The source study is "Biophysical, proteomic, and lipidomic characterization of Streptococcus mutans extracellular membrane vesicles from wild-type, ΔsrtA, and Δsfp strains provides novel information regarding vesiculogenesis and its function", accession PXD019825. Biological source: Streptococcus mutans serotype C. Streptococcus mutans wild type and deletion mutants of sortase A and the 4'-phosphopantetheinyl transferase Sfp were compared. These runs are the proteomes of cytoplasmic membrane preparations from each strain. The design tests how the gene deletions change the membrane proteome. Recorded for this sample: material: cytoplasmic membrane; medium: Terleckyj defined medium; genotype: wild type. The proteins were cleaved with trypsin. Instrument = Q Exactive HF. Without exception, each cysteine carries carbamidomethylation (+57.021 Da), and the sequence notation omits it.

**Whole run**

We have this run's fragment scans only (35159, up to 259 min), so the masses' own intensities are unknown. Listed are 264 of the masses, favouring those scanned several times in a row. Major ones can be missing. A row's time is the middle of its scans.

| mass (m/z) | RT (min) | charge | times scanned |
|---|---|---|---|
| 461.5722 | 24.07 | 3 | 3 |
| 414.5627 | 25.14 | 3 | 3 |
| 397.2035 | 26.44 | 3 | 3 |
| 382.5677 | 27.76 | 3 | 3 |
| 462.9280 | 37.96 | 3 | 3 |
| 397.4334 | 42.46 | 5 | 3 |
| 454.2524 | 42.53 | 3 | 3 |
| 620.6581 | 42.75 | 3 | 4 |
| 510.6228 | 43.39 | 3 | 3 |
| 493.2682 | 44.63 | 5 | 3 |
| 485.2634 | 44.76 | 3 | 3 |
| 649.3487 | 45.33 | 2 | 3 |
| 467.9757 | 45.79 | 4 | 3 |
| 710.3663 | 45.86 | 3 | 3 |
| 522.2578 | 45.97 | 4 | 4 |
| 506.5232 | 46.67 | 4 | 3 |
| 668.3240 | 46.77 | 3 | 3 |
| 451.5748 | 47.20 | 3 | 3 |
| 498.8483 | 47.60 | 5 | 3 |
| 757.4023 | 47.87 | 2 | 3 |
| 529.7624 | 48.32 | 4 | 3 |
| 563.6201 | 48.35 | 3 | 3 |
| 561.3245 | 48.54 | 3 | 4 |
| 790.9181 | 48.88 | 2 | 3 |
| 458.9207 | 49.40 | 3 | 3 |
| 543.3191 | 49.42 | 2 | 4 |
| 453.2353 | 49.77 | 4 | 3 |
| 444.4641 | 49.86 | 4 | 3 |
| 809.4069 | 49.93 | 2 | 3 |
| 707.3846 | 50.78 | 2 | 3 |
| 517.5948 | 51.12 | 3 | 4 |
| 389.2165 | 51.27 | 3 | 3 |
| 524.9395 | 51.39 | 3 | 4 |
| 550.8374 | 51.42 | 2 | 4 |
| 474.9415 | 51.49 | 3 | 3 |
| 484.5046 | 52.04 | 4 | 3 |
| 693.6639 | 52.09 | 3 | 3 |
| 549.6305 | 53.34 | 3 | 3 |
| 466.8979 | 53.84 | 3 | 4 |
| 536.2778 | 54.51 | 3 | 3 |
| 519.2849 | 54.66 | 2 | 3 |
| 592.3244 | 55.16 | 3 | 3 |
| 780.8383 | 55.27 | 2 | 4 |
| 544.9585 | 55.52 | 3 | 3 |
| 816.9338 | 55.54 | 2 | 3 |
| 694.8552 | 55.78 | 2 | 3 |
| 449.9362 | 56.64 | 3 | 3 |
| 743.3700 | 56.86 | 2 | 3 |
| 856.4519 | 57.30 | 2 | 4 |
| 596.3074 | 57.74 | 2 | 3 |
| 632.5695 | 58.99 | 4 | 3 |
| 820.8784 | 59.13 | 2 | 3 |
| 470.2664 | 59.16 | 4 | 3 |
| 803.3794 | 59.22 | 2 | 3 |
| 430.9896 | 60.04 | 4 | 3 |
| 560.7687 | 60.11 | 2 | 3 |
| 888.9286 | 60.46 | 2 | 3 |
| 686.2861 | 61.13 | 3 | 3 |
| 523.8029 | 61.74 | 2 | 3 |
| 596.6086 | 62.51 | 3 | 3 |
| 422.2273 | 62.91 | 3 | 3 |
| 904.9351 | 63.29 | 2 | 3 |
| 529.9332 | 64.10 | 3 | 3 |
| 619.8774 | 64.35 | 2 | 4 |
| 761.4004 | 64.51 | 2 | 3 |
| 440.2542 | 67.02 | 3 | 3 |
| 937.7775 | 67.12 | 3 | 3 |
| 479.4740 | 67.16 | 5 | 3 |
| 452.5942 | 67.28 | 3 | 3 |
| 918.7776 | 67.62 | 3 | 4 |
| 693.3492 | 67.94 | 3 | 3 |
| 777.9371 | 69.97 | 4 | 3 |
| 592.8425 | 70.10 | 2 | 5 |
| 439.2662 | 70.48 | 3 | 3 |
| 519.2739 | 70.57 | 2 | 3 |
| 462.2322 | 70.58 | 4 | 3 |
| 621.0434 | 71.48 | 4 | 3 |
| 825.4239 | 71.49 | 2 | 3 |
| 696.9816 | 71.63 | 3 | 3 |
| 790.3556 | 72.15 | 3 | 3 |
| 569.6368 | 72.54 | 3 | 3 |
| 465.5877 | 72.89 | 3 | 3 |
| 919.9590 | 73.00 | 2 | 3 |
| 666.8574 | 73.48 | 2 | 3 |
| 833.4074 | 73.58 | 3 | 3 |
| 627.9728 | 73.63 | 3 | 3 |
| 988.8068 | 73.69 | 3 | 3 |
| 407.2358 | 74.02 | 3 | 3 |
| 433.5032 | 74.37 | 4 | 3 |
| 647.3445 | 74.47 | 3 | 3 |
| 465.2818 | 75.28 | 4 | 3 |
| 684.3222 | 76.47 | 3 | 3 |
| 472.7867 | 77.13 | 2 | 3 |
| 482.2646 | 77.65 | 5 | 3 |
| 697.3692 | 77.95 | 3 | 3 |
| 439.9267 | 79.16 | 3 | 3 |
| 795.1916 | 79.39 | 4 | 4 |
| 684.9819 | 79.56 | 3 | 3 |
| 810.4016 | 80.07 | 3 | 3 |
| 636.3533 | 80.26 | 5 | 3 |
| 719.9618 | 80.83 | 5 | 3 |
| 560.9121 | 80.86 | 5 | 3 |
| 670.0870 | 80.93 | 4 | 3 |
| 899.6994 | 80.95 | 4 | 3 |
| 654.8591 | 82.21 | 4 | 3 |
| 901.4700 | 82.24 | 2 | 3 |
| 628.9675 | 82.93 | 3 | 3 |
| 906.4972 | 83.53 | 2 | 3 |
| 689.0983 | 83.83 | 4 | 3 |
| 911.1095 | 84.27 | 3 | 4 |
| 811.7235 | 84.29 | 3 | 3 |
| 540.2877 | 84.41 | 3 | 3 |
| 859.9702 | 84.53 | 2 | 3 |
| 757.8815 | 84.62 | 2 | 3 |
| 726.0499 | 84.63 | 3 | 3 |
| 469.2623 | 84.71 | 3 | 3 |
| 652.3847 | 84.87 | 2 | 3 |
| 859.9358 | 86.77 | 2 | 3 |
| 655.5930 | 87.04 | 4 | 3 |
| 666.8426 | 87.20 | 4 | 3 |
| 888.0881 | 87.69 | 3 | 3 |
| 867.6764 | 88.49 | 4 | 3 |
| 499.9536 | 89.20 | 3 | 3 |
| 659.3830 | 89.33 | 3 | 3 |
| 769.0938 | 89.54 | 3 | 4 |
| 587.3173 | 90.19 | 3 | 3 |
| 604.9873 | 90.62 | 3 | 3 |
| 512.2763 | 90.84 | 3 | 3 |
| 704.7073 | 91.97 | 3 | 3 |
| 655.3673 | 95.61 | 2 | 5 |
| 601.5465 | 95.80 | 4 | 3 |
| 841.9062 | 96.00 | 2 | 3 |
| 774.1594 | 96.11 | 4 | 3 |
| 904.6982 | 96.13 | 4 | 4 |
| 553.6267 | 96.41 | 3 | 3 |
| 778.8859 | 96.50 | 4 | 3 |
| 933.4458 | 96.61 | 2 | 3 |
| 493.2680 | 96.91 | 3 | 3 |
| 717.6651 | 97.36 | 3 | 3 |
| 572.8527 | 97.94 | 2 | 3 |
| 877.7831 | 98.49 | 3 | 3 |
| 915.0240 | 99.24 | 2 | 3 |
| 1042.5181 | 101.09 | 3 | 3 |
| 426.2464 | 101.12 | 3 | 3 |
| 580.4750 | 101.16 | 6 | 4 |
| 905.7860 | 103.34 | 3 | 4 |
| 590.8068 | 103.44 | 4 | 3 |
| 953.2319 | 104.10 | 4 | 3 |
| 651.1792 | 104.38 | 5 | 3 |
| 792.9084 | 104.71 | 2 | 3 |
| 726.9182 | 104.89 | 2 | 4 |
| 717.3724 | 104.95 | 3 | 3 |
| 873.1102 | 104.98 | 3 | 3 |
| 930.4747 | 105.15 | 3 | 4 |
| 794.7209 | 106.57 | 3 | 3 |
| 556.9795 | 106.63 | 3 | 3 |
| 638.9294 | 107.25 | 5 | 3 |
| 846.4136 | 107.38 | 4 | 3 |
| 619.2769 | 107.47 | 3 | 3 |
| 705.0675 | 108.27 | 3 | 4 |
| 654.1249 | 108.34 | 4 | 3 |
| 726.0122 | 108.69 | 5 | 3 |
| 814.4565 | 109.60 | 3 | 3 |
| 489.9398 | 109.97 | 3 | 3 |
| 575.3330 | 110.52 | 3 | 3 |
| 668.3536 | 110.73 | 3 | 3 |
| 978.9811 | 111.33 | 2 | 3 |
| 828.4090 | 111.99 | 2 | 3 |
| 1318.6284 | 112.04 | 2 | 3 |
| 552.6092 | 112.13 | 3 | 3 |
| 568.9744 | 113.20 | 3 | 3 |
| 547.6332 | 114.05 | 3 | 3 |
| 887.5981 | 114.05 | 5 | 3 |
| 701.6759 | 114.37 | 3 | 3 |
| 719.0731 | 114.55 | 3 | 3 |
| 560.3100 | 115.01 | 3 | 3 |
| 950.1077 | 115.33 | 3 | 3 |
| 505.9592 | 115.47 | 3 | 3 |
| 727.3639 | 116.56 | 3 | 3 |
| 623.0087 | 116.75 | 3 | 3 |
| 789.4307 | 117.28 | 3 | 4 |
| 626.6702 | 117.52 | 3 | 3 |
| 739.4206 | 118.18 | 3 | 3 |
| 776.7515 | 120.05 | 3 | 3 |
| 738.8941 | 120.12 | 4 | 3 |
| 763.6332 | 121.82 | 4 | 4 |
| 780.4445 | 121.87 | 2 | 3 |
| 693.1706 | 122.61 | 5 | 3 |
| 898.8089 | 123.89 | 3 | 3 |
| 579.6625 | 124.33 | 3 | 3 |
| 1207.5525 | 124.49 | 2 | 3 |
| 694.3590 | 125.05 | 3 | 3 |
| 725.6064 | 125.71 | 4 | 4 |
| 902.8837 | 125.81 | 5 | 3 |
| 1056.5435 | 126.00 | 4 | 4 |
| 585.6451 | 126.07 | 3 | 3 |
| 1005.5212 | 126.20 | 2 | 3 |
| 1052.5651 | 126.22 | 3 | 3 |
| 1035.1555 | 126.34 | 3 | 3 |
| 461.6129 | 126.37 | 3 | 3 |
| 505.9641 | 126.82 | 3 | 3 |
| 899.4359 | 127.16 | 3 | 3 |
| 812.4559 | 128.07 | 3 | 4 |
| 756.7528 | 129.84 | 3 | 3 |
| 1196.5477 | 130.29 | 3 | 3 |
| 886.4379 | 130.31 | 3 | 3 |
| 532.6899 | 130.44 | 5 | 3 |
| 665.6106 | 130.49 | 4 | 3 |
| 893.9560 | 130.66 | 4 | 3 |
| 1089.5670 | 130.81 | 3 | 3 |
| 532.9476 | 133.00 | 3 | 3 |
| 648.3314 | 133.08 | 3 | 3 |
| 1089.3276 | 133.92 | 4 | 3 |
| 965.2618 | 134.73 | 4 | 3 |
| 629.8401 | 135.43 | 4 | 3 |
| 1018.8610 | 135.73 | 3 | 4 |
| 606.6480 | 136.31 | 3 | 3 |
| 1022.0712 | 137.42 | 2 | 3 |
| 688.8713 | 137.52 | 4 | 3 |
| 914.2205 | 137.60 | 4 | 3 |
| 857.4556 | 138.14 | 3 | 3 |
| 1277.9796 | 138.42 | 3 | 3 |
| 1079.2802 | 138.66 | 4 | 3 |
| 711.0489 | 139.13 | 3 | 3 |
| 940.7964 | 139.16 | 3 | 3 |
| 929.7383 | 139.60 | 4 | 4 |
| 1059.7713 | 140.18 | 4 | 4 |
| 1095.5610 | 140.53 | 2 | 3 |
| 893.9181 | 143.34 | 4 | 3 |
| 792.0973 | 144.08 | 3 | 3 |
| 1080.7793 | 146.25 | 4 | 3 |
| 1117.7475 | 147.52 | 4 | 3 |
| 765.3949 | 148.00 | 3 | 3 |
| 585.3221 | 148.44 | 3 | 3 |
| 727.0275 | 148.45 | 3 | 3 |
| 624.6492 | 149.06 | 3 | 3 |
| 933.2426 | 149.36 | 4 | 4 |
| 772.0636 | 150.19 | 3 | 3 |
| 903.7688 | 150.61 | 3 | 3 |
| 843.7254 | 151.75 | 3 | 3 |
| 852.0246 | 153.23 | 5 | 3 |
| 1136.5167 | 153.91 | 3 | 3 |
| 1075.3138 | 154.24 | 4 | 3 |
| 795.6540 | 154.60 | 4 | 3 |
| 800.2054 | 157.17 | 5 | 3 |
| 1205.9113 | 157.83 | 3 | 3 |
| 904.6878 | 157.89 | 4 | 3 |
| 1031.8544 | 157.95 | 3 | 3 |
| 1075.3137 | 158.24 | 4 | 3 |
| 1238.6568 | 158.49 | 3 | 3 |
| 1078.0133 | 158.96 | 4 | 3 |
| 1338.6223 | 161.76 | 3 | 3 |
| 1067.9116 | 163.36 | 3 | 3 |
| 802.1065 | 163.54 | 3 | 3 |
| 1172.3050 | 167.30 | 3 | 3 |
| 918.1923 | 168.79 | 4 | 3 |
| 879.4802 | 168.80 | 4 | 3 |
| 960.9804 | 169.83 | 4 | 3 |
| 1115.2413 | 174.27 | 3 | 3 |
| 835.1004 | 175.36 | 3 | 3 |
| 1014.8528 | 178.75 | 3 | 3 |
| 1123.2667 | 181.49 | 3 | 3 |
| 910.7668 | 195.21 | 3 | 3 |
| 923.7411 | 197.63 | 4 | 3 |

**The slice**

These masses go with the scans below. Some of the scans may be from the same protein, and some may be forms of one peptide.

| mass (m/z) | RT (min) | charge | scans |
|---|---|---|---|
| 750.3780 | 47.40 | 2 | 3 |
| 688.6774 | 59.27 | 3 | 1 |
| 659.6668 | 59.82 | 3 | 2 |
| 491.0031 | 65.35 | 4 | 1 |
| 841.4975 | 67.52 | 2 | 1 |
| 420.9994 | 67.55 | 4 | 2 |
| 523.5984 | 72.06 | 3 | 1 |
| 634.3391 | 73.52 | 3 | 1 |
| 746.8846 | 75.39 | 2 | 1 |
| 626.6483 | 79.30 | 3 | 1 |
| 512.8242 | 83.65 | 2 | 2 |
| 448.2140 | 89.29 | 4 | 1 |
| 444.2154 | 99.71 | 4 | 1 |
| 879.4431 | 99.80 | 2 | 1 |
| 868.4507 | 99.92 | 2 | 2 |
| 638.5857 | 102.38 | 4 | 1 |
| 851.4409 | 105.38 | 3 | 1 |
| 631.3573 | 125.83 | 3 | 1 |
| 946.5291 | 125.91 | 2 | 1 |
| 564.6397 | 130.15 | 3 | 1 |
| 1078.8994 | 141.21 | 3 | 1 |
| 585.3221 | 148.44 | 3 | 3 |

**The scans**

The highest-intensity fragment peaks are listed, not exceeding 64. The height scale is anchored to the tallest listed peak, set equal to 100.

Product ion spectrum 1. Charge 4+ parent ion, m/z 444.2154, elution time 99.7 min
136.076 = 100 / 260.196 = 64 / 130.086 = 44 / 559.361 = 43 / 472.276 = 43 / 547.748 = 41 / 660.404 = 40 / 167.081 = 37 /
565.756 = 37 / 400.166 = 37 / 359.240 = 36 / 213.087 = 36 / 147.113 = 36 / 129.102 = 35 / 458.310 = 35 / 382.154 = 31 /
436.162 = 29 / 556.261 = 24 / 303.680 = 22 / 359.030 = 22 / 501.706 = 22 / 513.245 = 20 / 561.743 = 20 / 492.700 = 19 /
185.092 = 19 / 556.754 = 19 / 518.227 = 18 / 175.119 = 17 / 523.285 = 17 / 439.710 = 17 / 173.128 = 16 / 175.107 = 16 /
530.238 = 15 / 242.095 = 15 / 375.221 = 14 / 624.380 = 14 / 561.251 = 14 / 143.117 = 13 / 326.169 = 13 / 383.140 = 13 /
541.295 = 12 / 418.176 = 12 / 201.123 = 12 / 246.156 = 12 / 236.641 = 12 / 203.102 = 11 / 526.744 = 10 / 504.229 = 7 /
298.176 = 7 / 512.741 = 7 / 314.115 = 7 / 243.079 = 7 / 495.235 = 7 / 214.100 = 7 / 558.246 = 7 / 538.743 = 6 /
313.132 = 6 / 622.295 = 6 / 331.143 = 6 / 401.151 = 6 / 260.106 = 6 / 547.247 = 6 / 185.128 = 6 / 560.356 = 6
Labelled peaks:
- y(1)-H2O, 129.102
- y(1)-NH3, 130.086
- Y immonium, 136.076
- y(1), 147.113
- SI-CO internal, 173.128
- PD-CO internal, 185.092
- LA internal, 185.128
- SI internal, 201.123
- PD internal, 213.087
- y(4)(2+), 236.641
- b(2)-H2O, 242.095
- b(2)-NH3, 243.079
- b(2), 260.106
- y(2), 260.196
- b(3)-H2O, 313.132
- b(3)-NH3, 314.115
- PDL internal, 326.169
- b(3), 331.143
- y(3), 375.221
- b(4)-H2O, 400.166
- b(4)-NH3, 401.151
- b(4), 418.176
- precursor-H2O(4+), 439.710
- y(4), 472.276
- b(5)-H2O, 513.245
- y(9)(2+), 530.238
- y(10)-H2O(2+), 556.754
- y(10)(2+), 565.756
- y(11)(2+), 622.295
Best match: QMASILAVAESYPDLK and a calcium ion in place of two protons (+37.947 Da), position not fixed by the fragments [fairly confident, 90%]
Protein: LemA family protein (lemA, Q93D94)

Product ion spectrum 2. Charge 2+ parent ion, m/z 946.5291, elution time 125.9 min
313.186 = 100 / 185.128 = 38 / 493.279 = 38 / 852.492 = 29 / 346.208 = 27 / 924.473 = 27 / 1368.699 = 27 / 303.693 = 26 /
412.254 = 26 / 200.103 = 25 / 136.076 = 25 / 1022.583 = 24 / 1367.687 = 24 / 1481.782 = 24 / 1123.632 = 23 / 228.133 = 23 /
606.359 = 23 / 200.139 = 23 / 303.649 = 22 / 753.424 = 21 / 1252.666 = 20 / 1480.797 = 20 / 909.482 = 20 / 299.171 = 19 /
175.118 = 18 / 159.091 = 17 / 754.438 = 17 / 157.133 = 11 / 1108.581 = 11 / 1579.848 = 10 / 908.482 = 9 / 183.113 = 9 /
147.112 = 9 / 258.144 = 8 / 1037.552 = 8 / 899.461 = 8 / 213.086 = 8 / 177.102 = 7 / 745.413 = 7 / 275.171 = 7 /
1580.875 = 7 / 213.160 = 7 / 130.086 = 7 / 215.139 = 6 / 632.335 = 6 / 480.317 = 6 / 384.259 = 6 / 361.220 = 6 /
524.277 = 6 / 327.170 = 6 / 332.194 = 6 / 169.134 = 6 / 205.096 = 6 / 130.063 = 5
Labelled peaks:
- y(1)-NH3, 130.086
- y(1), 147.112
- a(2), 157.133
- b(2), 185.128
- AQ internal, 200.103
- QV-CO internal, 200.139
- VL internal, 213.160
- QV internal, 228.133
- y(2)-NH3, 258.144
- y(2), 275.171
- AQV internal, 299.171
- b(3), 313.186
- LFA internal, 332.194
- y(3), 346.208
- a(4), 384.259
- b(4), 412.254
- y(4), 493.279
- y(5), 606.359
- y(6), 753.424
- y(7), 852.492
- b(9)-H2O, 909.482
- y(9), 1022.583
- y(10), 1123.632
- y(13), 1480.797
- y(14), 1579.848
Best match: LAQVLDETGIVFLFAQK [confident, 99%]
Protein: Anthranilate phosphoribosyltransferase (trpD, Q8DVF6)

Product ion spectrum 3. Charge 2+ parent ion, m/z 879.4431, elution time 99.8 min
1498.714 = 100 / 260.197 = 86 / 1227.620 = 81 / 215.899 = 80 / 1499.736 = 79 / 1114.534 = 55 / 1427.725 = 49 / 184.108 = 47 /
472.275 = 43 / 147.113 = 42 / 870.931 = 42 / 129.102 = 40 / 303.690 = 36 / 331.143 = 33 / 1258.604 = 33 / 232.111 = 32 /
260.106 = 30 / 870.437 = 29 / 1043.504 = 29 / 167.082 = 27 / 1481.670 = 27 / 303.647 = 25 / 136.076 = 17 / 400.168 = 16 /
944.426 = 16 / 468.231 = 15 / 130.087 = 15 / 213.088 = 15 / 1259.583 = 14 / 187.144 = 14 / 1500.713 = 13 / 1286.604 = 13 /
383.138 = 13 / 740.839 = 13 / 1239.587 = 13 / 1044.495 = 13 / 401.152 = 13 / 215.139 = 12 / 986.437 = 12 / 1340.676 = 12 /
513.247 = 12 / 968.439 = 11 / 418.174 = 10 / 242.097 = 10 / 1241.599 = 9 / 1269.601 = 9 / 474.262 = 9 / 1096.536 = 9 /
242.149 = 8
Compared with scan 1, this peptide measures about 15.96 Da lighter. Shared peaks include that scan's b(2), b(3), b(4), y(1), y(2) and y(4).
Labelled peaks:
- y(1)-H2O, 129.102
- y(1)-NH3, 130.087
- Y immonium, 136.076
- y(1), 147.113
- PD internal, 213.088
- a(2), 232.111
- b(2)-H2O, 242.097
- AVA internal, 242.149
- b(2), 260.106
- y(2), 260.197
- b(3), 331.143
- b(4)-H2O, 400.168
- b(4)-NH3, 401.152
- b(4), 418.174
- y(4), 472.275
- b(5)-H2O, 513.247
- precursor-H2O(2+), 870.437
- precursor-NH3(2+), 870.931
- y(8), 944.426
- y(9), 1043.504
- y(10)-H2O, 1096.536
- y(10), 1114.534
- y(11), 1227.620
- a(12), 1258.604
- b(12), 1286.604
- y(13), 1427.725
- b(14)-NH3, 1481.670
Best match: QMASILAVAESYPDLK with a sodium ion in place of a proton (+21.982 Da); the site is not settled [fairly confident, 90%]
Protein: LemA family protein (lemA, Q93D94)

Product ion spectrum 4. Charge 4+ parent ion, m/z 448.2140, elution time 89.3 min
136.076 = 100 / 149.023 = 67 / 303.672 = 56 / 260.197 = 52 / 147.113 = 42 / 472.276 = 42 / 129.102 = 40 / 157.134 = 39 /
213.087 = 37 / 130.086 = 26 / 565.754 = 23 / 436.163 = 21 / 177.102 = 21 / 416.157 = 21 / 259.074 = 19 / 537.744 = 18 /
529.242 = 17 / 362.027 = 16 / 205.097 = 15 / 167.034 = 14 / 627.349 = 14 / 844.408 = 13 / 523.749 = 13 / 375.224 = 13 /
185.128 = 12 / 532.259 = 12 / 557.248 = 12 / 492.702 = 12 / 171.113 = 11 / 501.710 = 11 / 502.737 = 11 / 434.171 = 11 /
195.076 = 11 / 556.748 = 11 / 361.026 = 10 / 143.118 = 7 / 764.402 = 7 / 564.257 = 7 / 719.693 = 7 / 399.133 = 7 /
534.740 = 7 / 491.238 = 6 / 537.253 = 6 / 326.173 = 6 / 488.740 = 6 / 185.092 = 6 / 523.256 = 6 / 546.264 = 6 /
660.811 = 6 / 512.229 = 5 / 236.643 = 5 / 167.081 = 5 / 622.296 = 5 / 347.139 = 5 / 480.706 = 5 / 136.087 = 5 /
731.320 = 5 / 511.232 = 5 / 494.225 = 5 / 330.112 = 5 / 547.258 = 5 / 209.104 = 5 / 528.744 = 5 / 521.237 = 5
Relative to scan 1, the neutral mass is about 15.99 Da heavier. Recurring here: scan 1's y(1), y(2), y(3), y(4), y(4)(2+), y(10)(2+) and y(11)(2+). Shifted by that mass: scan 1's b(3) to 347.139, b(4) to 434.171.
Labelled peaks:
- y(1)-H2O, 129.102
- y(1)-NH3, 130.086
- Y immonium, 136.076
- AV-CO internal, 143.118
- y(1), 147.113
- LA-CO internal, 157.134
- AV internal, 171.113
- PD-CO internal, 185.092
- LA internal, 185.128
- PD internal, 213.087
- y(4)(2+), 236.643
- b(2)-NH3, 259.074
- y(2), 260.197
- PDL internal, 326.173
- b(3)-NH3, 330.112
- b(3), 347.139
- y(3), 375.224
- b(4)-H2O, 416.157
- b(4), 434.171
- y(4), 472.276
- y(8)(2+), 480.706
- y(9)-H2O(2+), 521.237
- b(5)-H2O, 529.242
- b(5), 547.258
- y(10)-H2O(2+), 556.748
- y(10)-NH3(2+), 557.248
- y(10)(2+), 565.754
- y(11)(2+), 622.296
Best match: QM[Oxidation]ASILAVAESYPDLK plus a calcium ion in place of two protons (+37.947 Da), site not determined [fairly confident, 90%]
Protein: LemA family protein (lemA, Q93D94)

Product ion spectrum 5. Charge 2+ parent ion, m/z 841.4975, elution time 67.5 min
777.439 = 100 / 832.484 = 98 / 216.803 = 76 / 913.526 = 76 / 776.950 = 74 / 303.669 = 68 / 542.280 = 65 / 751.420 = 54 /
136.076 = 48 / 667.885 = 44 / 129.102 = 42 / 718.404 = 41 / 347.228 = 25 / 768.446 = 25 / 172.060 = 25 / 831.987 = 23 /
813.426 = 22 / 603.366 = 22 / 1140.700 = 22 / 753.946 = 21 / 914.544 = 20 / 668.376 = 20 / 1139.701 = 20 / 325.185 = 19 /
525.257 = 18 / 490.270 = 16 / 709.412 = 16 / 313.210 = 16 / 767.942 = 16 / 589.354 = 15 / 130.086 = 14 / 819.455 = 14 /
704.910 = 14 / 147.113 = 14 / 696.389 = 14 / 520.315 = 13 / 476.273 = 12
Labelled peaks:
- y(1)-H2O, 129.102
- y(1)-NH3, 130.086
- y(1), 147.113
- b(2), 313.210
- IPN internal, 325.185
- y(3), 347.228
- y(4), 476.273
- b(8)(2+), 490.270
- b(4)-NH3, 525.257
- b(4), 542.280
- y(5), 589.354
- b(10)(2+), 603.366
- b(11)(2+), 667.885
- b(12)(2+), 718.404
- b(6)-NH3, 751.420
- y(13)-H2O(2+), 753.946
- b(13)(2+), 767.942
- b(6), 768.446
- precursor-H2O(2+), 831.987
- precursor-NH3(2+), 832.484
- y(8), 913.526
- y(10), 1139.701
- y(10) isotope, 1140.700
Best match: RRNDLIPNLLETVK picked at isotope +1 [confident, 99%]
Protein: LemA family protein (lemA, Q93D94)

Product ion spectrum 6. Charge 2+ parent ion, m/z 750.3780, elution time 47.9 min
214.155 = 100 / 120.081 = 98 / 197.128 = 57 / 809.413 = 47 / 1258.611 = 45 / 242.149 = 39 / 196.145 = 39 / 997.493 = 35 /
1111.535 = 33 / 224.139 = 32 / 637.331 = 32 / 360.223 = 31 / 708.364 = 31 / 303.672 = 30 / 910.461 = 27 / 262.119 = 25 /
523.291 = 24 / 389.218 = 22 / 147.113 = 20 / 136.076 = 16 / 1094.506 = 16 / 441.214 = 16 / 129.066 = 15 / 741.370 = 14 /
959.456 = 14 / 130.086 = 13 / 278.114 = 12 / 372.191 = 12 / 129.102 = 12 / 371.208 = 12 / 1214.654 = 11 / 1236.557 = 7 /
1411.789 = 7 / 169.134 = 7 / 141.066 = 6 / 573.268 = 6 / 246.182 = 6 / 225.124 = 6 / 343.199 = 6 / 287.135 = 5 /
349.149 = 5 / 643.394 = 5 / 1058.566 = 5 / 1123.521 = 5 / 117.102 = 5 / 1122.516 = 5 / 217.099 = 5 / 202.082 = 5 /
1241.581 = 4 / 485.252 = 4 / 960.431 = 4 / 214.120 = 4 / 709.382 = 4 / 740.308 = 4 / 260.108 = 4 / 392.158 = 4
Labelled peaks:
- F immonium, 120.081
- y(1)-H2O, 129.102
- y(1)-NH3, 130.086
- Y immonium, 136.076
- y(1), 147.113
- NS internal, 202.082
- NV internal, 214.120
- a(2), 214.155
- b(2)-H2O, 224.139
- b(2)-NH3, 225.124
- b(2), 242.149
- y(2), 246.182
- FN internal, 262.119
- NY internal, 278.114
- TAN internal, 287.135
- y(3)-NH3, 343.199
- FNS internal, 349.149
- y(3), 360.223
- b(3)-H2O, 371.208
- b(3)-NH3, 372.191
- b(3), 389.218
- NYN internal, 392.158
- b(4)-H2O, 485.252
- y(4), 523.291
- b(5)-NH3, 573.268
- y(5), 637.331
- y(6), 708.364
- precursor-H2O(2+), 741.370
- y(7), 809.413
- y(8), 910.461
- b(9)-H2O, 959.456
- b(9)-NH3, 960.431
- y(9), 997.493
- y(10)-NH3, 1094.506
- y(10), 1111.535
- b(10)-H2O, 1122.516
- b(10)-H2O isotope, 1123.521
- b(11)-H2O, 1236.557
- y(11)-NH3, 1241.581
- y(11), 1258.611
Best match: QLFNSTTANYNVK [confident, 99%]
Protein: LemA family protein (lemA, Q93D94)

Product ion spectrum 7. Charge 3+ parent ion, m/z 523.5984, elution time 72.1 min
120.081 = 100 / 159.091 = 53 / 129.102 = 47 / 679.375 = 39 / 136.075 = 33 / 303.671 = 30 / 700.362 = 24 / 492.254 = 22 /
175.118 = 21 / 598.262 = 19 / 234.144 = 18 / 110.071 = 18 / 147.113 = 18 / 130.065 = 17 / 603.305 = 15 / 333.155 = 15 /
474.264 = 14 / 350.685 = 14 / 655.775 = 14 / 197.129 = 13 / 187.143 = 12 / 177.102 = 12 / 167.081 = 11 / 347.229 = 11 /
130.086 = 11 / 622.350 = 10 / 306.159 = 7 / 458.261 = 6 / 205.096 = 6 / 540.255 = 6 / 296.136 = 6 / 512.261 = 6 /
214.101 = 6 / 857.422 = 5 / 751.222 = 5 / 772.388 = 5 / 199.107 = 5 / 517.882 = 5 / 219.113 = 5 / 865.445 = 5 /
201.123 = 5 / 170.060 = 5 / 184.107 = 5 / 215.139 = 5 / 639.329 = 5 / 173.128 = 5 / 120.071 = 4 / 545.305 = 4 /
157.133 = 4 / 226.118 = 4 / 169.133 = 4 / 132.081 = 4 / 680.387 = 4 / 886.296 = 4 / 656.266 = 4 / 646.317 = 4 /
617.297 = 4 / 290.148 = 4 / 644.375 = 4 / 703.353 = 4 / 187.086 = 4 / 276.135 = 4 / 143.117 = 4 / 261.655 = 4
Labelled peaks:
- F immonium, 120.081
- y(1)-H2O, 129.102
- y(1)-NH3, 130.086
- y(1), 147.113
- W immonium, 159.091
- y(2), 234.144
- GFQ internal, 333.155
- y(3), 347.229
- y(4)-NH3, 458.261
- b(5), 617.297
- y(5), 622.350
- y(11)-H2O(2+), 646.317
- y(6), 679.375
- y(7), 865.445
Best match: MKLEDSWGFQISK [confident, 99%]
Protein: MarR family transcriptional regulator (IGS65_008795, A0AAX1K1X5)

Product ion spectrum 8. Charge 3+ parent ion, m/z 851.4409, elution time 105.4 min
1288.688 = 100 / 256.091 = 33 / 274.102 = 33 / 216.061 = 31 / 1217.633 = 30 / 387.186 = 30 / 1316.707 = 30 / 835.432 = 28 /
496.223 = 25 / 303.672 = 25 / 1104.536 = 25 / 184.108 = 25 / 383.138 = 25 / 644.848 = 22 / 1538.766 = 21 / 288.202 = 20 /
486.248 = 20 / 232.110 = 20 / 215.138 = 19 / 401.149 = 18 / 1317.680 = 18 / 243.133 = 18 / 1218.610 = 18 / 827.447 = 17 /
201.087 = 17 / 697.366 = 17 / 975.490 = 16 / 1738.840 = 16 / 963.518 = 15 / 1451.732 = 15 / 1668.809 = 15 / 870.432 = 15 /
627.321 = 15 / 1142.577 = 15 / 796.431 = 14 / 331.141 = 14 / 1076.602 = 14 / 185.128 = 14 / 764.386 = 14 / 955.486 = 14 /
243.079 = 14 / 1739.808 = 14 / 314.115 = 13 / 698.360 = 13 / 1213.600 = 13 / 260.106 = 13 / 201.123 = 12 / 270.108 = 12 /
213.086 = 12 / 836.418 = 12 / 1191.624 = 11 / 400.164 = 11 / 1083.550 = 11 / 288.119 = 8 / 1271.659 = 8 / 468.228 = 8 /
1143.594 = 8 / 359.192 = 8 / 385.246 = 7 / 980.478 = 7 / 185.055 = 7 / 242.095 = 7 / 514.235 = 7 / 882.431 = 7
Labelled peaks:
- a(2), 232.110
- b(2)-H2O, 242.095
- b(2)-NH3, 243.079
- b(2), 260.106
- AES-H2O internal, 270.108
- AES internal, 288.119
- b(3)-NH3, 314.115
- b(3), 331.141
- VAES internal, 387.186
- b(4)-H2O, 400.164
- b(4)-NH3, 401.149
- b(5)-NH3, 514.235
- b(6)-NH3, 627.321
- y(11)(2+), 644.848
- b(7)-H2O, 697.366
- b(7)-NH3, 698.360
- y(6), 764.386
- b(8)-H2O, 796.431
- y(7), 835.432
- y(8), 963.518
- y(9), 1076.602
- b(11)-H2O, 1083.550
- y(10), 1191.624
- y(11)-NH3, 1271.659
- y(11), 1288.688
- y(12), 1451.732
- y(13), 1538.766
- y(15), 1738.840
Best match: QMASILAVAESYPDLKANQN[Deamidated]FLK [tentative, 40%] or QMASILAVAESYPDLKAN[Deamidated]QNFLK [doubtful, 30%] or QMASILAVAESYPDLKANQ[Deamidated]NFLK [doubtful, 25%]
Protein: LemA family protein (lemA, Q93D94)

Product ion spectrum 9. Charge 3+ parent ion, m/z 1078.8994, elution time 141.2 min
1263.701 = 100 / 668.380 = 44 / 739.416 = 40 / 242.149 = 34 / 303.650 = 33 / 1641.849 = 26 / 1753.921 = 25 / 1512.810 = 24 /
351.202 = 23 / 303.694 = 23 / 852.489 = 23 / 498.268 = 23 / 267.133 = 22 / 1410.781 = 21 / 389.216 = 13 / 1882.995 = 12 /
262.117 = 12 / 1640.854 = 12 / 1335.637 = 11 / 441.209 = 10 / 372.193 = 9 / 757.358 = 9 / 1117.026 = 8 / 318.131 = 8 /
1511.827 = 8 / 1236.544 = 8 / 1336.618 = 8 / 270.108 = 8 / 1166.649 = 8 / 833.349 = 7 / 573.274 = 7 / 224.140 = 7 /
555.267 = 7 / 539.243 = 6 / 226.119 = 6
Labelled peaks:
- b(2)-H2O, 224.140
- b(2), 242.149
- FN internal, 262.117
- y(3), 351.202
- b(3)-NH3, 372.193
- b(3), 389.216
- y(4), 498.268
- b(5)-NH3, 573.274
- y(6), 668.380
- y(7), 739.416
- y(8), 852.489
- y(11), 1166.649
- b(11)-H2O, 1236.544
- y(12), 1263.701
- b(12)-H2O, 1335.637
- b(12)-NH3, 1336.618
- y(13), 1410.781
- y(14), 1511.827
- y(15), 1640.854
- y(16), 1753.921
Best match: QLFNSTTANYNVKLETFPSNLIAGLFGFK [fairly confident, 90%]
Protein: LemA family protein (lemA, Q93D94)

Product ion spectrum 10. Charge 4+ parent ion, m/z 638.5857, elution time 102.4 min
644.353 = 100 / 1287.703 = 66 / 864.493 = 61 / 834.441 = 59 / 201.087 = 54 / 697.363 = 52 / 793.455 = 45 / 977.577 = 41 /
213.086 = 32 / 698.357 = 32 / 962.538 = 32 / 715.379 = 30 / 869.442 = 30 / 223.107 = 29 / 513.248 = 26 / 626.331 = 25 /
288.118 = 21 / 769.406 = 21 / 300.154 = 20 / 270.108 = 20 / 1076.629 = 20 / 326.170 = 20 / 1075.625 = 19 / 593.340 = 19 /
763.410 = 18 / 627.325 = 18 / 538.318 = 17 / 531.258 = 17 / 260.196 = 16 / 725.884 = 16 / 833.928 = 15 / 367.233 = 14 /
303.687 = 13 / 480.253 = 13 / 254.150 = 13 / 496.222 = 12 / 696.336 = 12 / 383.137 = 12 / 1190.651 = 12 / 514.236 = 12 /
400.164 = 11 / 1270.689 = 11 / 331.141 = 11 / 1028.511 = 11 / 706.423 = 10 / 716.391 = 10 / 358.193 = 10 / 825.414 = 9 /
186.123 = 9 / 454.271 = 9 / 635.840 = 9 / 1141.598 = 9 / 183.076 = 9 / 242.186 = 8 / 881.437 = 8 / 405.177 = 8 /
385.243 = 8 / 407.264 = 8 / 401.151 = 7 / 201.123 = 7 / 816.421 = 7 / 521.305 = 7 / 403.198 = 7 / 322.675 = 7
Labelled peaks:
- AE-H2O internal, 183.076
- AE internal, 201.087
- SI internal, 201.123
- PD internal, 213.086
- y(2)-H2O, 242.186
- y(2), 260.196
- AES-H2O internal, 270.108
- AES internal, 288.118
- VAE internal, 300.154
- PDL internal, 326.170
- b(3), 331.141
- ASIL internal, 385.243
- b(4)-H2O, 400.164
- b(4)-NH3, 401.151
- MASI internal, 403.198
- y(3), 407.264
- b(5)-H2O, 513.248
- b(5)-NH3, 514.236
- y(4), 521.305
- b(5), 531.258
- y(9)(2+), 538.318
- b(6)-H2O, 626.331
- b(6)-NH3, 627.325
- y(11)-NH3(2+), 635.840
- b(6), 644.353
- b(7)-H2O, 697.363
- b(7)-NH3, 698.357
- b(7), 715.379
- y(12)(2+), 725.884
- y(6), 763.410
- y(13)(2+), 769.406
- y(14)-NH3(2+), 825.414
- y(14)(2+), 833.928
- y(7), 834.441
- y(15)(2+), 869.442
- y(8), 962.538
- y(9), 1075.625
- y(9) isotope, 1076.629
- y(10), 1190.651
- y(11)-NH3, 1270.689
- y(11), 1287.703
Best match: QMASILAVAESYPDLKANQNFLK [confident, 99%]
Protein: LemA family protein (lemA, Q93D94)

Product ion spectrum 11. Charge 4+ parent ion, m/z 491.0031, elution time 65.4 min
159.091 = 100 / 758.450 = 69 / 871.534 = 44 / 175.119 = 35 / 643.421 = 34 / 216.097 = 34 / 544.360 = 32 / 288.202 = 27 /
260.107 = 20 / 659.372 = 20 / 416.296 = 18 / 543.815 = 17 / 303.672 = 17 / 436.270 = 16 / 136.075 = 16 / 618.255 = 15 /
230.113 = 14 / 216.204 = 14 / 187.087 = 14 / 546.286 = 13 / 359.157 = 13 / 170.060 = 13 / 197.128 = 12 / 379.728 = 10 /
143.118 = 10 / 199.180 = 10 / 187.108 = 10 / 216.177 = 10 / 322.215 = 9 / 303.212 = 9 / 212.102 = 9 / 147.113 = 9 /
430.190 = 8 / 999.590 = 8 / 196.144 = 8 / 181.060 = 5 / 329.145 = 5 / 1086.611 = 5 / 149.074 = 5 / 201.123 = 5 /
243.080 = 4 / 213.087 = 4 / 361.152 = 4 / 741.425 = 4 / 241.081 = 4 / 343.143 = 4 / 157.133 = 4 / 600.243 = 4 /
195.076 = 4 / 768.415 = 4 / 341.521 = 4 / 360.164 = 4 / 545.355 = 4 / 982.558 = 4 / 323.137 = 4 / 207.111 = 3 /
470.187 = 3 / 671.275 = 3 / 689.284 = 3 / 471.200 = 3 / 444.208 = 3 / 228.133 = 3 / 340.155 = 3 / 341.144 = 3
Labelled peaks:
- W immonium, 159.091
- y(1), 175.119
- QT-H2O internal, 212.102
- SQ internal, 216.097
- VQ internal, 228.133
- QT internal, 230.113
- b(2)-NH3, 243.080
- b(2), 260.107
- y(2), 303.212
- y(5)(2+), 322.215
- QEA internal, 329.145
- TQE-H2O internal, 341.144
- b(3)-H2O, 343.143
- TQE internal, 359.157
- b(3), 361.152
- y(6)(2+), 379.728
- y(3), 416.296
- TQEA internal, 430.190
- y(7)(2+), 436.270
- SQID internal, 444.208
- b(4)-H2O, 471.200
- y(9)(2+), 543.815
- y(4), 544.360
- b(5)-H2O, 600.243
- b(5), 618.255
- y(5), 643.421
- b(6)-H2O, 671.275
- b(6), 689.284
- y(6)-NH3, 741.425
- y(6), 758.450
- y(7), 871.534
- y(8)-NH3, 982.558
- y(8), 999.590
- y(9), 1086.611
Best match: MQTQEAWSQIDVQLKR [confident, 99%]
Protein: LemA family protein (lemA, Q93D94)

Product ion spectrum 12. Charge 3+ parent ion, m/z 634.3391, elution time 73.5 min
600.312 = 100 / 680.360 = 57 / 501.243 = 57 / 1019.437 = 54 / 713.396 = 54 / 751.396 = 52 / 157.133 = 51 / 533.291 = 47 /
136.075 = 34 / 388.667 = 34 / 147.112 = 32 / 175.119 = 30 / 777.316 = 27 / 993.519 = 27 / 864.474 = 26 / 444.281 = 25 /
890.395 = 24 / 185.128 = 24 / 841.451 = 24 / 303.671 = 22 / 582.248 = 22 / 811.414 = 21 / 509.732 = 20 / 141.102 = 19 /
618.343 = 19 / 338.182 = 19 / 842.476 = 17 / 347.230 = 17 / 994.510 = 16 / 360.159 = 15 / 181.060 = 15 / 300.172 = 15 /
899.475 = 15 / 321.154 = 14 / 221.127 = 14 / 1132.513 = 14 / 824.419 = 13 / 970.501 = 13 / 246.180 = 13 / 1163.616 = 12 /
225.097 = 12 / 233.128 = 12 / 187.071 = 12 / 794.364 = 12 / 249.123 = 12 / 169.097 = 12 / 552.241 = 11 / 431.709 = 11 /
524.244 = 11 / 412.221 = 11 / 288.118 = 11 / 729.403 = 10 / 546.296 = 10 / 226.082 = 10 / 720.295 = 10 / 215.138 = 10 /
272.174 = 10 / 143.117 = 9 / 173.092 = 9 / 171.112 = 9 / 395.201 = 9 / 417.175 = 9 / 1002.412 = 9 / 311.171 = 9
Labelled peaks:
- y(1), 147.112
- a(2), 157.133
- b(2), 185.128
- y(6), 618.343
- b(8)-NH3, 824.419
Best match: LAAQENLTEAEITAVAEK [leaning, 70%] or ALTFVTDSSHIDAVPSIK [doubtful, 5%] or something else [doubtful, 25%]
Protein: Anthranilate phosphoribosyltransferase (trpD, Q8DVF6), if the peptide is right
Probable co-eluting peptide: QNLEDHGIELAFGETVK, charge 3, m/z 633.99; its peaks: y(2) 246.180, y(3) 347.230, y(5) 533.291, y(6) 680.360, y(7) 751.396, y(9) 993.519

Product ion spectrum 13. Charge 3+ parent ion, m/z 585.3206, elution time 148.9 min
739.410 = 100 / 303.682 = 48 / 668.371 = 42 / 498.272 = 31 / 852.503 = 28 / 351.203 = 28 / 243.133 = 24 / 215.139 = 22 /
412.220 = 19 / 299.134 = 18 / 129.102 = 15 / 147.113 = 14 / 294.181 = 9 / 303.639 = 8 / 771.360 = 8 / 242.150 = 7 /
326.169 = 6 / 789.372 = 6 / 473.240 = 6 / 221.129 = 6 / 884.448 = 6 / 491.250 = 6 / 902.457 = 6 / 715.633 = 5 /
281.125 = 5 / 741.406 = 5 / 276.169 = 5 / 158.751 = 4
Against scan 9, this peptide measures about 1480.74 Da lighter. Recurring here: scan 9's y(3), y(4), y(6), y(7) and y(8).
Labelled peaks:
- y(1)-H2O, 129.102
- y(1), 147.113
- a(2), 215.139
- IAG internal, 242.150
- b(2), 243.133
- y(2)-H2O, 276.169
- PSN-H2O internal, 281.125
- y(2), 294.181
- PSN internal, 299.134
- b(3)-H2O, 326.169
- y(3), 351.203
- PSNL internal, 412.220
- b(4)-H2O, 473.240
- b(4), 491.250
- y(4), 498.272
- y(6), 668.371
- y(7), 739.410
- b(7)-H2O, 771.360
- b(7), 789.372
- y(8), 852.503
- b(8)-H2O, 884.448
- b(8), 902.457
Best match: LETFPSNLIAGLFGFK [confident, 99%]
Protein: LemA family protein (lemA, Q93D94)

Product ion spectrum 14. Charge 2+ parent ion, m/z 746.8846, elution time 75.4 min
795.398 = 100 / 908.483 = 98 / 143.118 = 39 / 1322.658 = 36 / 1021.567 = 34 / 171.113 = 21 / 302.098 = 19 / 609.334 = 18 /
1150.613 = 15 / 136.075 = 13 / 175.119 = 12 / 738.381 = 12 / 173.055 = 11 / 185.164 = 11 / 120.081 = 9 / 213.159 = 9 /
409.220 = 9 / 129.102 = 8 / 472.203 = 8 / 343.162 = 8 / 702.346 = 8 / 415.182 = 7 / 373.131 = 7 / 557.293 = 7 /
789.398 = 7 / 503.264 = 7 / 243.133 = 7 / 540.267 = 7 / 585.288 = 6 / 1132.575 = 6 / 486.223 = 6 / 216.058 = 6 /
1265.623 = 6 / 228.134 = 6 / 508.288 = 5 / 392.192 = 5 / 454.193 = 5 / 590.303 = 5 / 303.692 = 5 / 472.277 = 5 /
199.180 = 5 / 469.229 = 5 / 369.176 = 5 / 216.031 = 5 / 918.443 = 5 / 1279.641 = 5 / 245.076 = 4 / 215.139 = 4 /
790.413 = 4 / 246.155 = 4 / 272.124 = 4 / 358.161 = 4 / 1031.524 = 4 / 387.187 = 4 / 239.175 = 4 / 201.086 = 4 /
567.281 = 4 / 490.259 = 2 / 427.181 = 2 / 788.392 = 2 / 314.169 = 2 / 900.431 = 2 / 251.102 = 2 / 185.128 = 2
Labelled peaks:
- Y immonium, 136.075
- a(2), 143.118
- b(2), 171.113
- GD internal, 173.055
- y(1), 175.119
- EI-CO internal, 215.139
- b(3), 228.134
- EI internal, 243.133
- DE internal, 245.076
- y(2), 246.155
- VGD internal, 272.124
- GDE internal, 302.098
- b(4), 343.162
- DEI internal, 358.161
- GETV internal, 387.187
- y(3)-NH3, 392.192
- y(3), 409.220
- GDEI internal, 415.182
- b(5)-H2O, 454.193
- b(5), 472.203
- y(4), 508.288
- a(6), 557.293
- b(6)-H2O, 567.281
- b(6), 585.288
- y(5), 609.334
- y(6), 738.381
- y(7), 795.398
- y(8), 908.483
- y(9), 1021.567
- y(10), 1150.613
- y(12), 1322.658
Best match: AVGDEILGETVYAR [confident, 99%]
Protein: CoA-binding protein (IGS65_006360, A0AAX1K0T3)

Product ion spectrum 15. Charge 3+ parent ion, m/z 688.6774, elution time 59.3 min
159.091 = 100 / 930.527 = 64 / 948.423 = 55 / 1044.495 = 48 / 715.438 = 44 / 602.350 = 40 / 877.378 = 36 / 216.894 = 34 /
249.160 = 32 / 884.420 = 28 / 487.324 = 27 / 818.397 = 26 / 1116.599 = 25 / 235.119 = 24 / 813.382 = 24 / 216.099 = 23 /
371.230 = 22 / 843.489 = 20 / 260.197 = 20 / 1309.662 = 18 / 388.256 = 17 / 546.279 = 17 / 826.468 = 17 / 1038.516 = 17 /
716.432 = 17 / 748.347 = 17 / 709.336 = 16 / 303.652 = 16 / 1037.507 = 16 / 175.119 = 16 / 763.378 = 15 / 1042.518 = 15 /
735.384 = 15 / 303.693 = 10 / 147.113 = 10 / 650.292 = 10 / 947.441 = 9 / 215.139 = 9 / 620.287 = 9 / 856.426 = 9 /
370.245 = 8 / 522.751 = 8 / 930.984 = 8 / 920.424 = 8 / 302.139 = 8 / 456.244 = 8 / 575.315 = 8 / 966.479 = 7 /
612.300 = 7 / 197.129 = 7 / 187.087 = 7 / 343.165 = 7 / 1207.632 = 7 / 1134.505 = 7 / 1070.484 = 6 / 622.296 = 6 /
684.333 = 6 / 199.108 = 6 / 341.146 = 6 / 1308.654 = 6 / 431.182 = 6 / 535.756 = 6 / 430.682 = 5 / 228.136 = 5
Labelled peaks:
- y(1), 147.113
- W immonium, 159.091
- b(3)-H2O(2+), 187.087
- SQ internal, 216.099
- VQ internal, 228.136
- y(2), 260.197
- y(3)-H2O, 370.245
- y(3)-NH3, 371.230
- y(3), 388.256
- b(7)-NH3(2+), 430.682
- b(7)-NH3(2+) isotope, 431.182
- QIDV internal, 456.244
- y(4), 487.324
- y(5), 602.350
- b(5), 620.287
- y(6), 715.438
- b(6), 748.347
- b(7)-CH4SO, 813.382
- y(7)-NH3, 826.468
- y(7), 843.489
- b(7), 877.378
- b(8)-CH4SO, 884.420
- a(8), 920.424
- y(8), 930.527
- b(8), 948.423
- y(9), 1116.599
- b(9), 1134.505
Best match: SRM[Oxidation]QTQEAWSQIDVQLK [confident, 99%]
Protein: LemA family protein (lemA, Q93D94)
Probable co-eluting peptide: NFDDTTDDVPENETGLER, charge 3, m/z 689.63; its peaks: y(1) 175.119, y(5) 575.315, y(7) 818.397, y(8) 947.441, y(9) 1044.495

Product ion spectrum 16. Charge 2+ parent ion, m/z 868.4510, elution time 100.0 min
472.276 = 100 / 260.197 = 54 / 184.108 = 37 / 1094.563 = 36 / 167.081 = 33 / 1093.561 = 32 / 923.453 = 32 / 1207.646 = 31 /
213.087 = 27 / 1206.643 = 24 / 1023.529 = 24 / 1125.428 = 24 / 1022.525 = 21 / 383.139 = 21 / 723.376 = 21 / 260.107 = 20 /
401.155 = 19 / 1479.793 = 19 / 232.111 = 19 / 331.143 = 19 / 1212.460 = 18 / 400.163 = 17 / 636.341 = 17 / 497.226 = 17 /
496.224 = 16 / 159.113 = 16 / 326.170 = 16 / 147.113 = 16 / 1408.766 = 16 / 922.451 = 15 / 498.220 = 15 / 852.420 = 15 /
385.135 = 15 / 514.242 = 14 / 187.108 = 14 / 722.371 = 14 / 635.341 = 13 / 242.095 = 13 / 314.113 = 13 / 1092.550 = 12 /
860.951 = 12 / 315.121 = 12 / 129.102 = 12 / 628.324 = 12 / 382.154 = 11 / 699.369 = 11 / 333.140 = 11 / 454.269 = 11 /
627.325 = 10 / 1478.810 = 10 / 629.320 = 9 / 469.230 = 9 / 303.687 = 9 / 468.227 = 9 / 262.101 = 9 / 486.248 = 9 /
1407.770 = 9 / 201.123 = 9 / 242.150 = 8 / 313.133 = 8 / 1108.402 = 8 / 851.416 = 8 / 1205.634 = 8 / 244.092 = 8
Compared with scan 3, the neutral mass is about 21.98 Da lighter. The peaks in common include scan 3's b(2), b(3), y(1), y(2) and y(4). Moved by the same mass: scan 3's y(8) to 922.451, y(10) to 1092.550, y(11) to 1205.634.
Labelled peaks:
- y(1)-H2O, 129.102
- y(1), 147.113
- a(2), 232.111
- b(2)-H2O, 242.095
- AVA internal, 242.150
- b(2), 260.107
- y(2), 260.197
- b(3)-H2O, 313.133
- b(3)-NH3, 314.113
- PDL internal, 326.170
- b(3), 331.143
- b(4)-H2O, 400.163
- y(4)-H2O, 454.269
- y(4), 472.276
- y(5), 635.341
- y(6), 722.371
- y(7), 851.416
- y(8), 922.451
- y(10), 1092.550
- y(11), 1205.634
Best match: QMASILAVAESYPDLK [confident, 99%]
Protein: LemA family protein (lemA, Q93D94)

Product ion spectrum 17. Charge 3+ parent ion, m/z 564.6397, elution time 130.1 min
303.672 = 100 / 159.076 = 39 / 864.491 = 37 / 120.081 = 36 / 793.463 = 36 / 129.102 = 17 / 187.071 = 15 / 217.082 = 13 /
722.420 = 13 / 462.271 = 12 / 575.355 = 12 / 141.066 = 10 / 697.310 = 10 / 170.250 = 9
Labelled peaks:
- F immonium, 120.081
- y(1)-H2O, 129.102
- a(2), 159.076
- b(2), 187.071
- SE internal, 217.082
- y(4), 462.271
- y(5), 575.355
- b(7)-H2O, 697.310
- y(6), 722.420
- y(7), 793.463
- y(8), 864.491
Best match: GELSEAQIAAFLMALK [fairly confident, 90%]
Protein: Anthranilate phosphoribosyltransferase (trpD, Q8DVF6)

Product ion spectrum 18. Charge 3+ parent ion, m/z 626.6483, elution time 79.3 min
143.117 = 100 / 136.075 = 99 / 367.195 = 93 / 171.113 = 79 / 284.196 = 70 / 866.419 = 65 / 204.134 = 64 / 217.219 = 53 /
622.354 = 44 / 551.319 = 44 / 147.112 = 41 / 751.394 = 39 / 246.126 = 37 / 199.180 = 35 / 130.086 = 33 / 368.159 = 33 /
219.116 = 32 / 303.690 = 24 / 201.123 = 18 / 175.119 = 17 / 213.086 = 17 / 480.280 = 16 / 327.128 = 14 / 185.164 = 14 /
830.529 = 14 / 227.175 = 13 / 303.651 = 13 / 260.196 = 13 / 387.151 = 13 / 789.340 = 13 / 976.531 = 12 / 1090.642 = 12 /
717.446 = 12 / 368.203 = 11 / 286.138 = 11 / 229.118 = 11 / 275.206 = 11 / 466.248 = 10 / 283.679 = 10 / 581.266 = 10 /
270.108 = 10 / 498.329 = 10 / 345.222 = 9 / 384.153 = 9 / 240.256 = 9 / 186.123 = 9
Labelled peaks:
- y(1)-NH3, 130.086
- Y immonium, 136.075
- a(2), 143.117
- y(1), 147.112
- b(2), 171.113
- y(2)-H2O, 186.123
- II-CO internal, 199.180
- y(2), 204.134
- PD internal, 213.086
- II internal, 227.175
- GPD internal, 270.108
- b(3), 284.196
- PDN internal, 327.128
- y(3), 367.195
- GPDN internal, 384.153
- DEAA internal, 387.151
- y(4), 480.280
- b(5), 498.329
- y(5), 551.319
- y(6), 622.354
- y(7), 751.394
- y(8), 866.419
Best match: AVIITGPDNMDEAALYGK [confident, 99%]
Protein: Anthranilate phosphoribosyltransferase (trpD, Q8DVF6)
Probable co-eluting peptide: M[Oxidation]VADLENPYLLITDKK, charge 3, m/z 627.00; its peaks: y(2) 275.206, y(6) 717.446, b(7) 789.340, y(7) 830.529, y(9) 1090.642

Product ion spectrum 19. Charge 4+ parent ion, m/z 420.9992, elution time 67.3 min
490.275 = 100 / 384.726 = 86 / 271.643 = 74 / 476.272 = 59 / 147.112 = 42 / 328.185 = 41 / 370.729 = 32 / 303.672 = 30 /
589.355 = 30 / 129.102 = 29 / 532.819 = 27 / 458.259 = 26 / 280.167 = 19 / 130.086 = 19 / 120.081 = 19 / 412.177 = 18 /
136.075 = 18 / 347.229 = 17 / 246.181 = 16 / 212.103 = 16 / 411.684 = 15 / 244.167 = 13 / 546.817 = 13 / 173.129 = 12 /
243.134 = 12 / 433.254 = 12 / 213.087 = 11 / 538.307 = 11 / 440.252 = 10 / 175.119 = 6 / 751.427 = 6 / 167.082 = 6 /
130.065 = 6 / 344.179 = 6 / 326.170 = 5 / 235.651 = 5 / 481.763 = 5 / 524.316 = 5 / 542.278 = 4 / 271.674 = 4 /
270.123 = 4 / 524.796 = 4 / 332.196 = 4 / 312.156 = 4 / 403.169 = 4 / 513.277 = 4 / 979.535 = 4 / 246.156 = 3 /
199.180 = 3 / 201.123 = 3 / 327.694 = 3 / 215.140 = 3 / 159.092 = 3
Labelled peaks:
- y(1)-H2O, 129.102
- y(1)-NH3, 130.086
- y(1), 147.112
- TV-CO internal, 173.129
- TV internal, 201.123
- PN internal, 212.103
- LE-CO internal, 215.140
- LE internal, 243.134
- y(2), 246.181
- b(4)(2+), 271.643
- LET-H2O internal, 326.170
- b(5)(2+), 328.185
- LET internal, 344.179
- y(3), 347.229
- b(6)(2+), 384.726
- b(7)(2+), 433.254
- y(4)-H2O, 458.259
- y(4), 476.272
- b(8)-NH3(2+), 481.763
- b(8)(2+), 490.275
- b(9)-NH3(2+), 538.307
- b(4), 542.278
- b(9)(2+), 546.817
- y(5), 589.355
- b(6)-NH3, 751.427
- b(8), 979.535
Best match: RRNDLIPNLLETVK [confident, 99%]
Protein: LemA family protein (lemA, Q93D94)

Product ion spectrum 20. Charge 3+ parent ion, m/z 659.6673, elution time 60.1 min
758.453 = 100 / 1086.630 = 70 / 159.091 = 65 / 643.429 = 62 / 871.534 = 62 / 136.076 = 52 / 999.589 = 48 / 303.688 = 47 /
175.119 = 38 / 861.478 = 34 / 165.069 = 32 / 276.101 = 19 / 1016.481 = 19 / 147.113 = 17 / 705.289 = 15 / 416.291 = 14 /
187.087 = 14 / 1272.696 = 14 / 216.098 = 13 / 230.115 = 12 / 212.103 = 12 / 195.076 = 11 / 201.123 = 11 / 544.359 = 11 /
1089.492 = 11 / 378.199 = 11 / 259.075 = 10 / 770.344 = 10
Compared with scan 11, the neutral mass is about 16.00 Da heavier. Shared peaks include that scan's y(1), y(3), y(4), y(5), y(6), y(7), y(8) and y(9). Shifted by that mass: that scan's b(2) to 276.101, b(6) to 705.289.
Labelled peaks:
- W immonium, 159.091
- y(1), 175.119
- b(2)-CH4SO, 212.103
- SQ internal, 216.098
- QT internal, 230.115
- b(2)-NH3, 259.075
- b(2), 276.101
- y(3), 416.291
- y(4), 544.359
- y(5), 643.429
- b(6), 705.289
- y(6), 758.453
- y(7), 871.534
- y(8), 999.589
- y(9), 1086.630
- y(10), 1272.696
Best match: M[Oxidation]QTQEAWSQIDVQLKR [confident, 99%]
Protein: LemA family protein (lemA, Q93D94)

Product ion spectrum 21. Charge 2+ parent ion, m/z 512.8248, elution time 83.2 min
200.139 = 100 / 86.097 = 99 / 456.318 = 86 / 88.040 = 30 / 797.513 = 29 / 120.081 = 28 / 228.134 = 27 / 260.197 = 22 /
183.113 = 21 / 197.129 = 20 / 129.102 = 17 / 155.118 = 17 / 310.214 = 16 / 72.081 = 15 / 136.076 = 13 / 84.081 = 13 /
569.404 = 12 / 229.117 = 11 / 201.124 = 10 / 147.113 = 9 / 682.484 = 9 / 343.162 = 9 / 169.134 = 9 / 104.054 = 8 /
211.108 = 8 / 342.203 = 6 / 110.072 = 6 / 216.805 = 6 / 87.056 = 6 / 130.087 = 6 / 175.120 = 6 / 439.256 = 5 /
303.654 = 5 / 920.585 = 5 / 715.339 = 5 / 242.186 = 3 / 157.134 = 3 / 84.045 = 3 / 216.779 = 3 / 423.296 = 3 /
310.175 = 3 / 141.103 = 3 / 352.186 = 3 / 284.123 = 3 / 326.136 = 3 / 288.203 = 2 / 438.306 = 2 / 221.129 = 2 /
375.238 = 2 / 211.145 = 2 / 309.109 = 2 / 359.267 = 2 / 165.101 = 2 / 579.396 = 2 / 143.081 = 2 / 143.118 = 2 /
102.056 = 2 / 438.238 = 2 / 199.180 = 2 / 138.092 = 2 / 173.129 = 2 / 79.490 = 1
Labelled peaks:
- V immonium, 72.081
- K-NH3 immonium, 84.081
- L/I immonium, 86.097
- a(1), 87.056
- D immonium, 88.040
- y(1)-H2O, 129.102
- y(1)-NH3, 130.087
- y(1), 147.113
- PV-CO internal, 169.134
- PV internal, 197.129
- a(2), 200.139
- ID-CO internal, 201.124
- b(2)-NH3, 211.108
- IP internal, 211.145
- b(2), 228.134
- ID internal, 229.117
- y(2)-H2O, 242.186
- y(2), 260.197
- IPV internal, 310.214
- b(3)-NH3, 326.136
- IDI internal, 342.203
- b(3), 343.162
- IPVL internal, 423.296
- b(4)-H2O, 438.238
- IDIP internal, 439.256
- y(5), 569.404
- y(6), 682.484
- y(7), 797.513
Best match: NIDIPVLLK [confident, 99%]
Protein: AI-2E family transporter (perM, O68573)

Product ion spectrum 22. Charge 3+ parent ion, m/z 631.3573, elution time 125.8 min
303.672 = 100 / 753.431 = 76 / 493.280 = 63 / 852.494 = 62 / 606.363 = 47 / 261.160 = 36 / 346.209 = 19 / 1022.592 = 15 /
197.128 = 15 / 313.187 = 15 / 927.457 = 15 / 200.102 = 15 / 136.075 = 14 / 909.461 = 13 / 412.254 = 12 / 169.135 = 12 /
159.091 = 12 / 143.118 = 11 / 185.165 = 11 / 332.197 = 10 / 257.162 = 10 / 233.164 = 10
Same neutral mass as scan 2, in a different charge state and at about the same time. The peaks in common include scan 2's b(3), b(4), y(3), y(4), y(5), y(6), y(7) and y(9).
Labelled peaks:
- AQ internal, 200.102
- FL-CO internal, 233.164
- y(2)-H2O, 257.162
- FL internal, 261.160
- b(3), 313.187
- LFA internal, 332.197
- y(3), 346.209
- b(4), 412.254
- y(4), 493.280
- y(5), 606.363
- y(6), 753.431
- y(7), 852.494
- b(9)-H2O, 909.461
- y(9), 1022.592
Best match: LAQVLDETGIVFLFAQK [confident, 99%]
Protein: Anthranilate phosphoribosyltransferase (trpD, Q8DVF6)

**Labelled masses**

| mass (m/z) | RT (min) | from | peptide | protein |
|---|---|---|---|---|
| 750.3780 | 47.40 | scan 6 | QLFNSTTANYNVK | lemA |
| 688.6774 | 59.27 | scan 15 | SRM[Oxidation]QTQEAWSQIDVQLK | lemA |
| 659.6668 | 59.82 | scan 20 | M[Oxidation]QTQEAWSQIDVQLKR | lemA |
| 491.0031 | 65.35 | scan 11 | MQTQEAWSQIDVQLKR | lemA |
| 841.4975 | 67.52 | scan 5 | RRNDLIPNLLETVK picked at isotope +1 | lemA |
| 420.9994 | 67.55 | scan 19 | RRNDLIPNLLETVK | lemA |
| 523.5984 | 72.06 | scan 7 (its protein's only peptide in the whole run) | MKLEDSWGFQISK | MarR family transcriptional regulator (A0AAX1K1X5) (rests on one peptide) |
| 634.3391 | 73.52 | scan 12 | LAAQENLTEAEITAVAEK (uncertain) | trpD, if the peptide is right |
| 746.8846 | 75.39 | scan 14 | AVGDEILGETVYAR | CoA-binding protein (A0AAX1K0T3) |
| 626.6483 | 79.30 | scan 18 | AVIITGPDNMDEAALYGK | trpD |
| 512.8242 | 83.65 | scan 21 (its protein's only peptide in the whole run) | NIDIPVLLK | perM (rests on one peptide) |
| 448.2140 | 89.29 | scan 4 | QM[Oxidation]ASILAVAESYPDLK plus a calcium ion in place of two protons (+37.947 Da), site not determined | lemA |
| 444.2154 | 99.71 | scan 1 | QMASILAVAESYPDLK plus a calcium ion in place of two protons (+37.947 Da), site not determined | lemA |
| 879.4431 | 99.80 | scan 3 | QMASILAVAESYPDLK and a sodium ion in place of a proton (+21.982 Da), position not fixed by the fragments | lemA |
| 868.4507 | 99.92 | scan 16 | QMASILAVAESYPDLK | lemA |
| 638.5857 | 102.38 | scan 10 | QMASILAVAESYPDLKANQNFLK | lemA |
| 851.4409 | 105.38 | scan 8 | QMASILAVAESYPDLKANQN[Deamidated]FLK (site uncertain) | lemA |
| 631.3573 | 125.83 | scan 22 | LAQVLDETGIVFLFAQK | trpD |
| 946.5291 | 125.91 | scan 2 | LAQVLDETGIVFLFAQK | trpD |
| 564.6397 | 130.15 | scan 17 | GELSEAQIAAFLMALK | trpD |
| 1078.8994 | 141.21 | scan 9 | QLFNSTTANYNVKLETFPSNLIAGLFGFK | lemA |
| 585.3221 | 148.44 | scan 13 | LETFPSNLIAGLFGFK | lemA |

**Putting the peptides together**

- Scans 1, 3, 4, 5, 6, 8, 9, 10, 11, 13, 15, 16, 19 and 20: 8 peptides of LemA family protein (lemA, Q93D94). These scans cover residues 27-57, 96-118 and 135-163 of its 186 residues.
- Scans 2, 17, 18 and 22: 3 peptides of Anthranilate phosphoribosyltransferase (trpD, Q8DVF6). These scans cover residues 29-44, 137-153 and 214-231 of its 335 residues. Scan 12 may belong here too.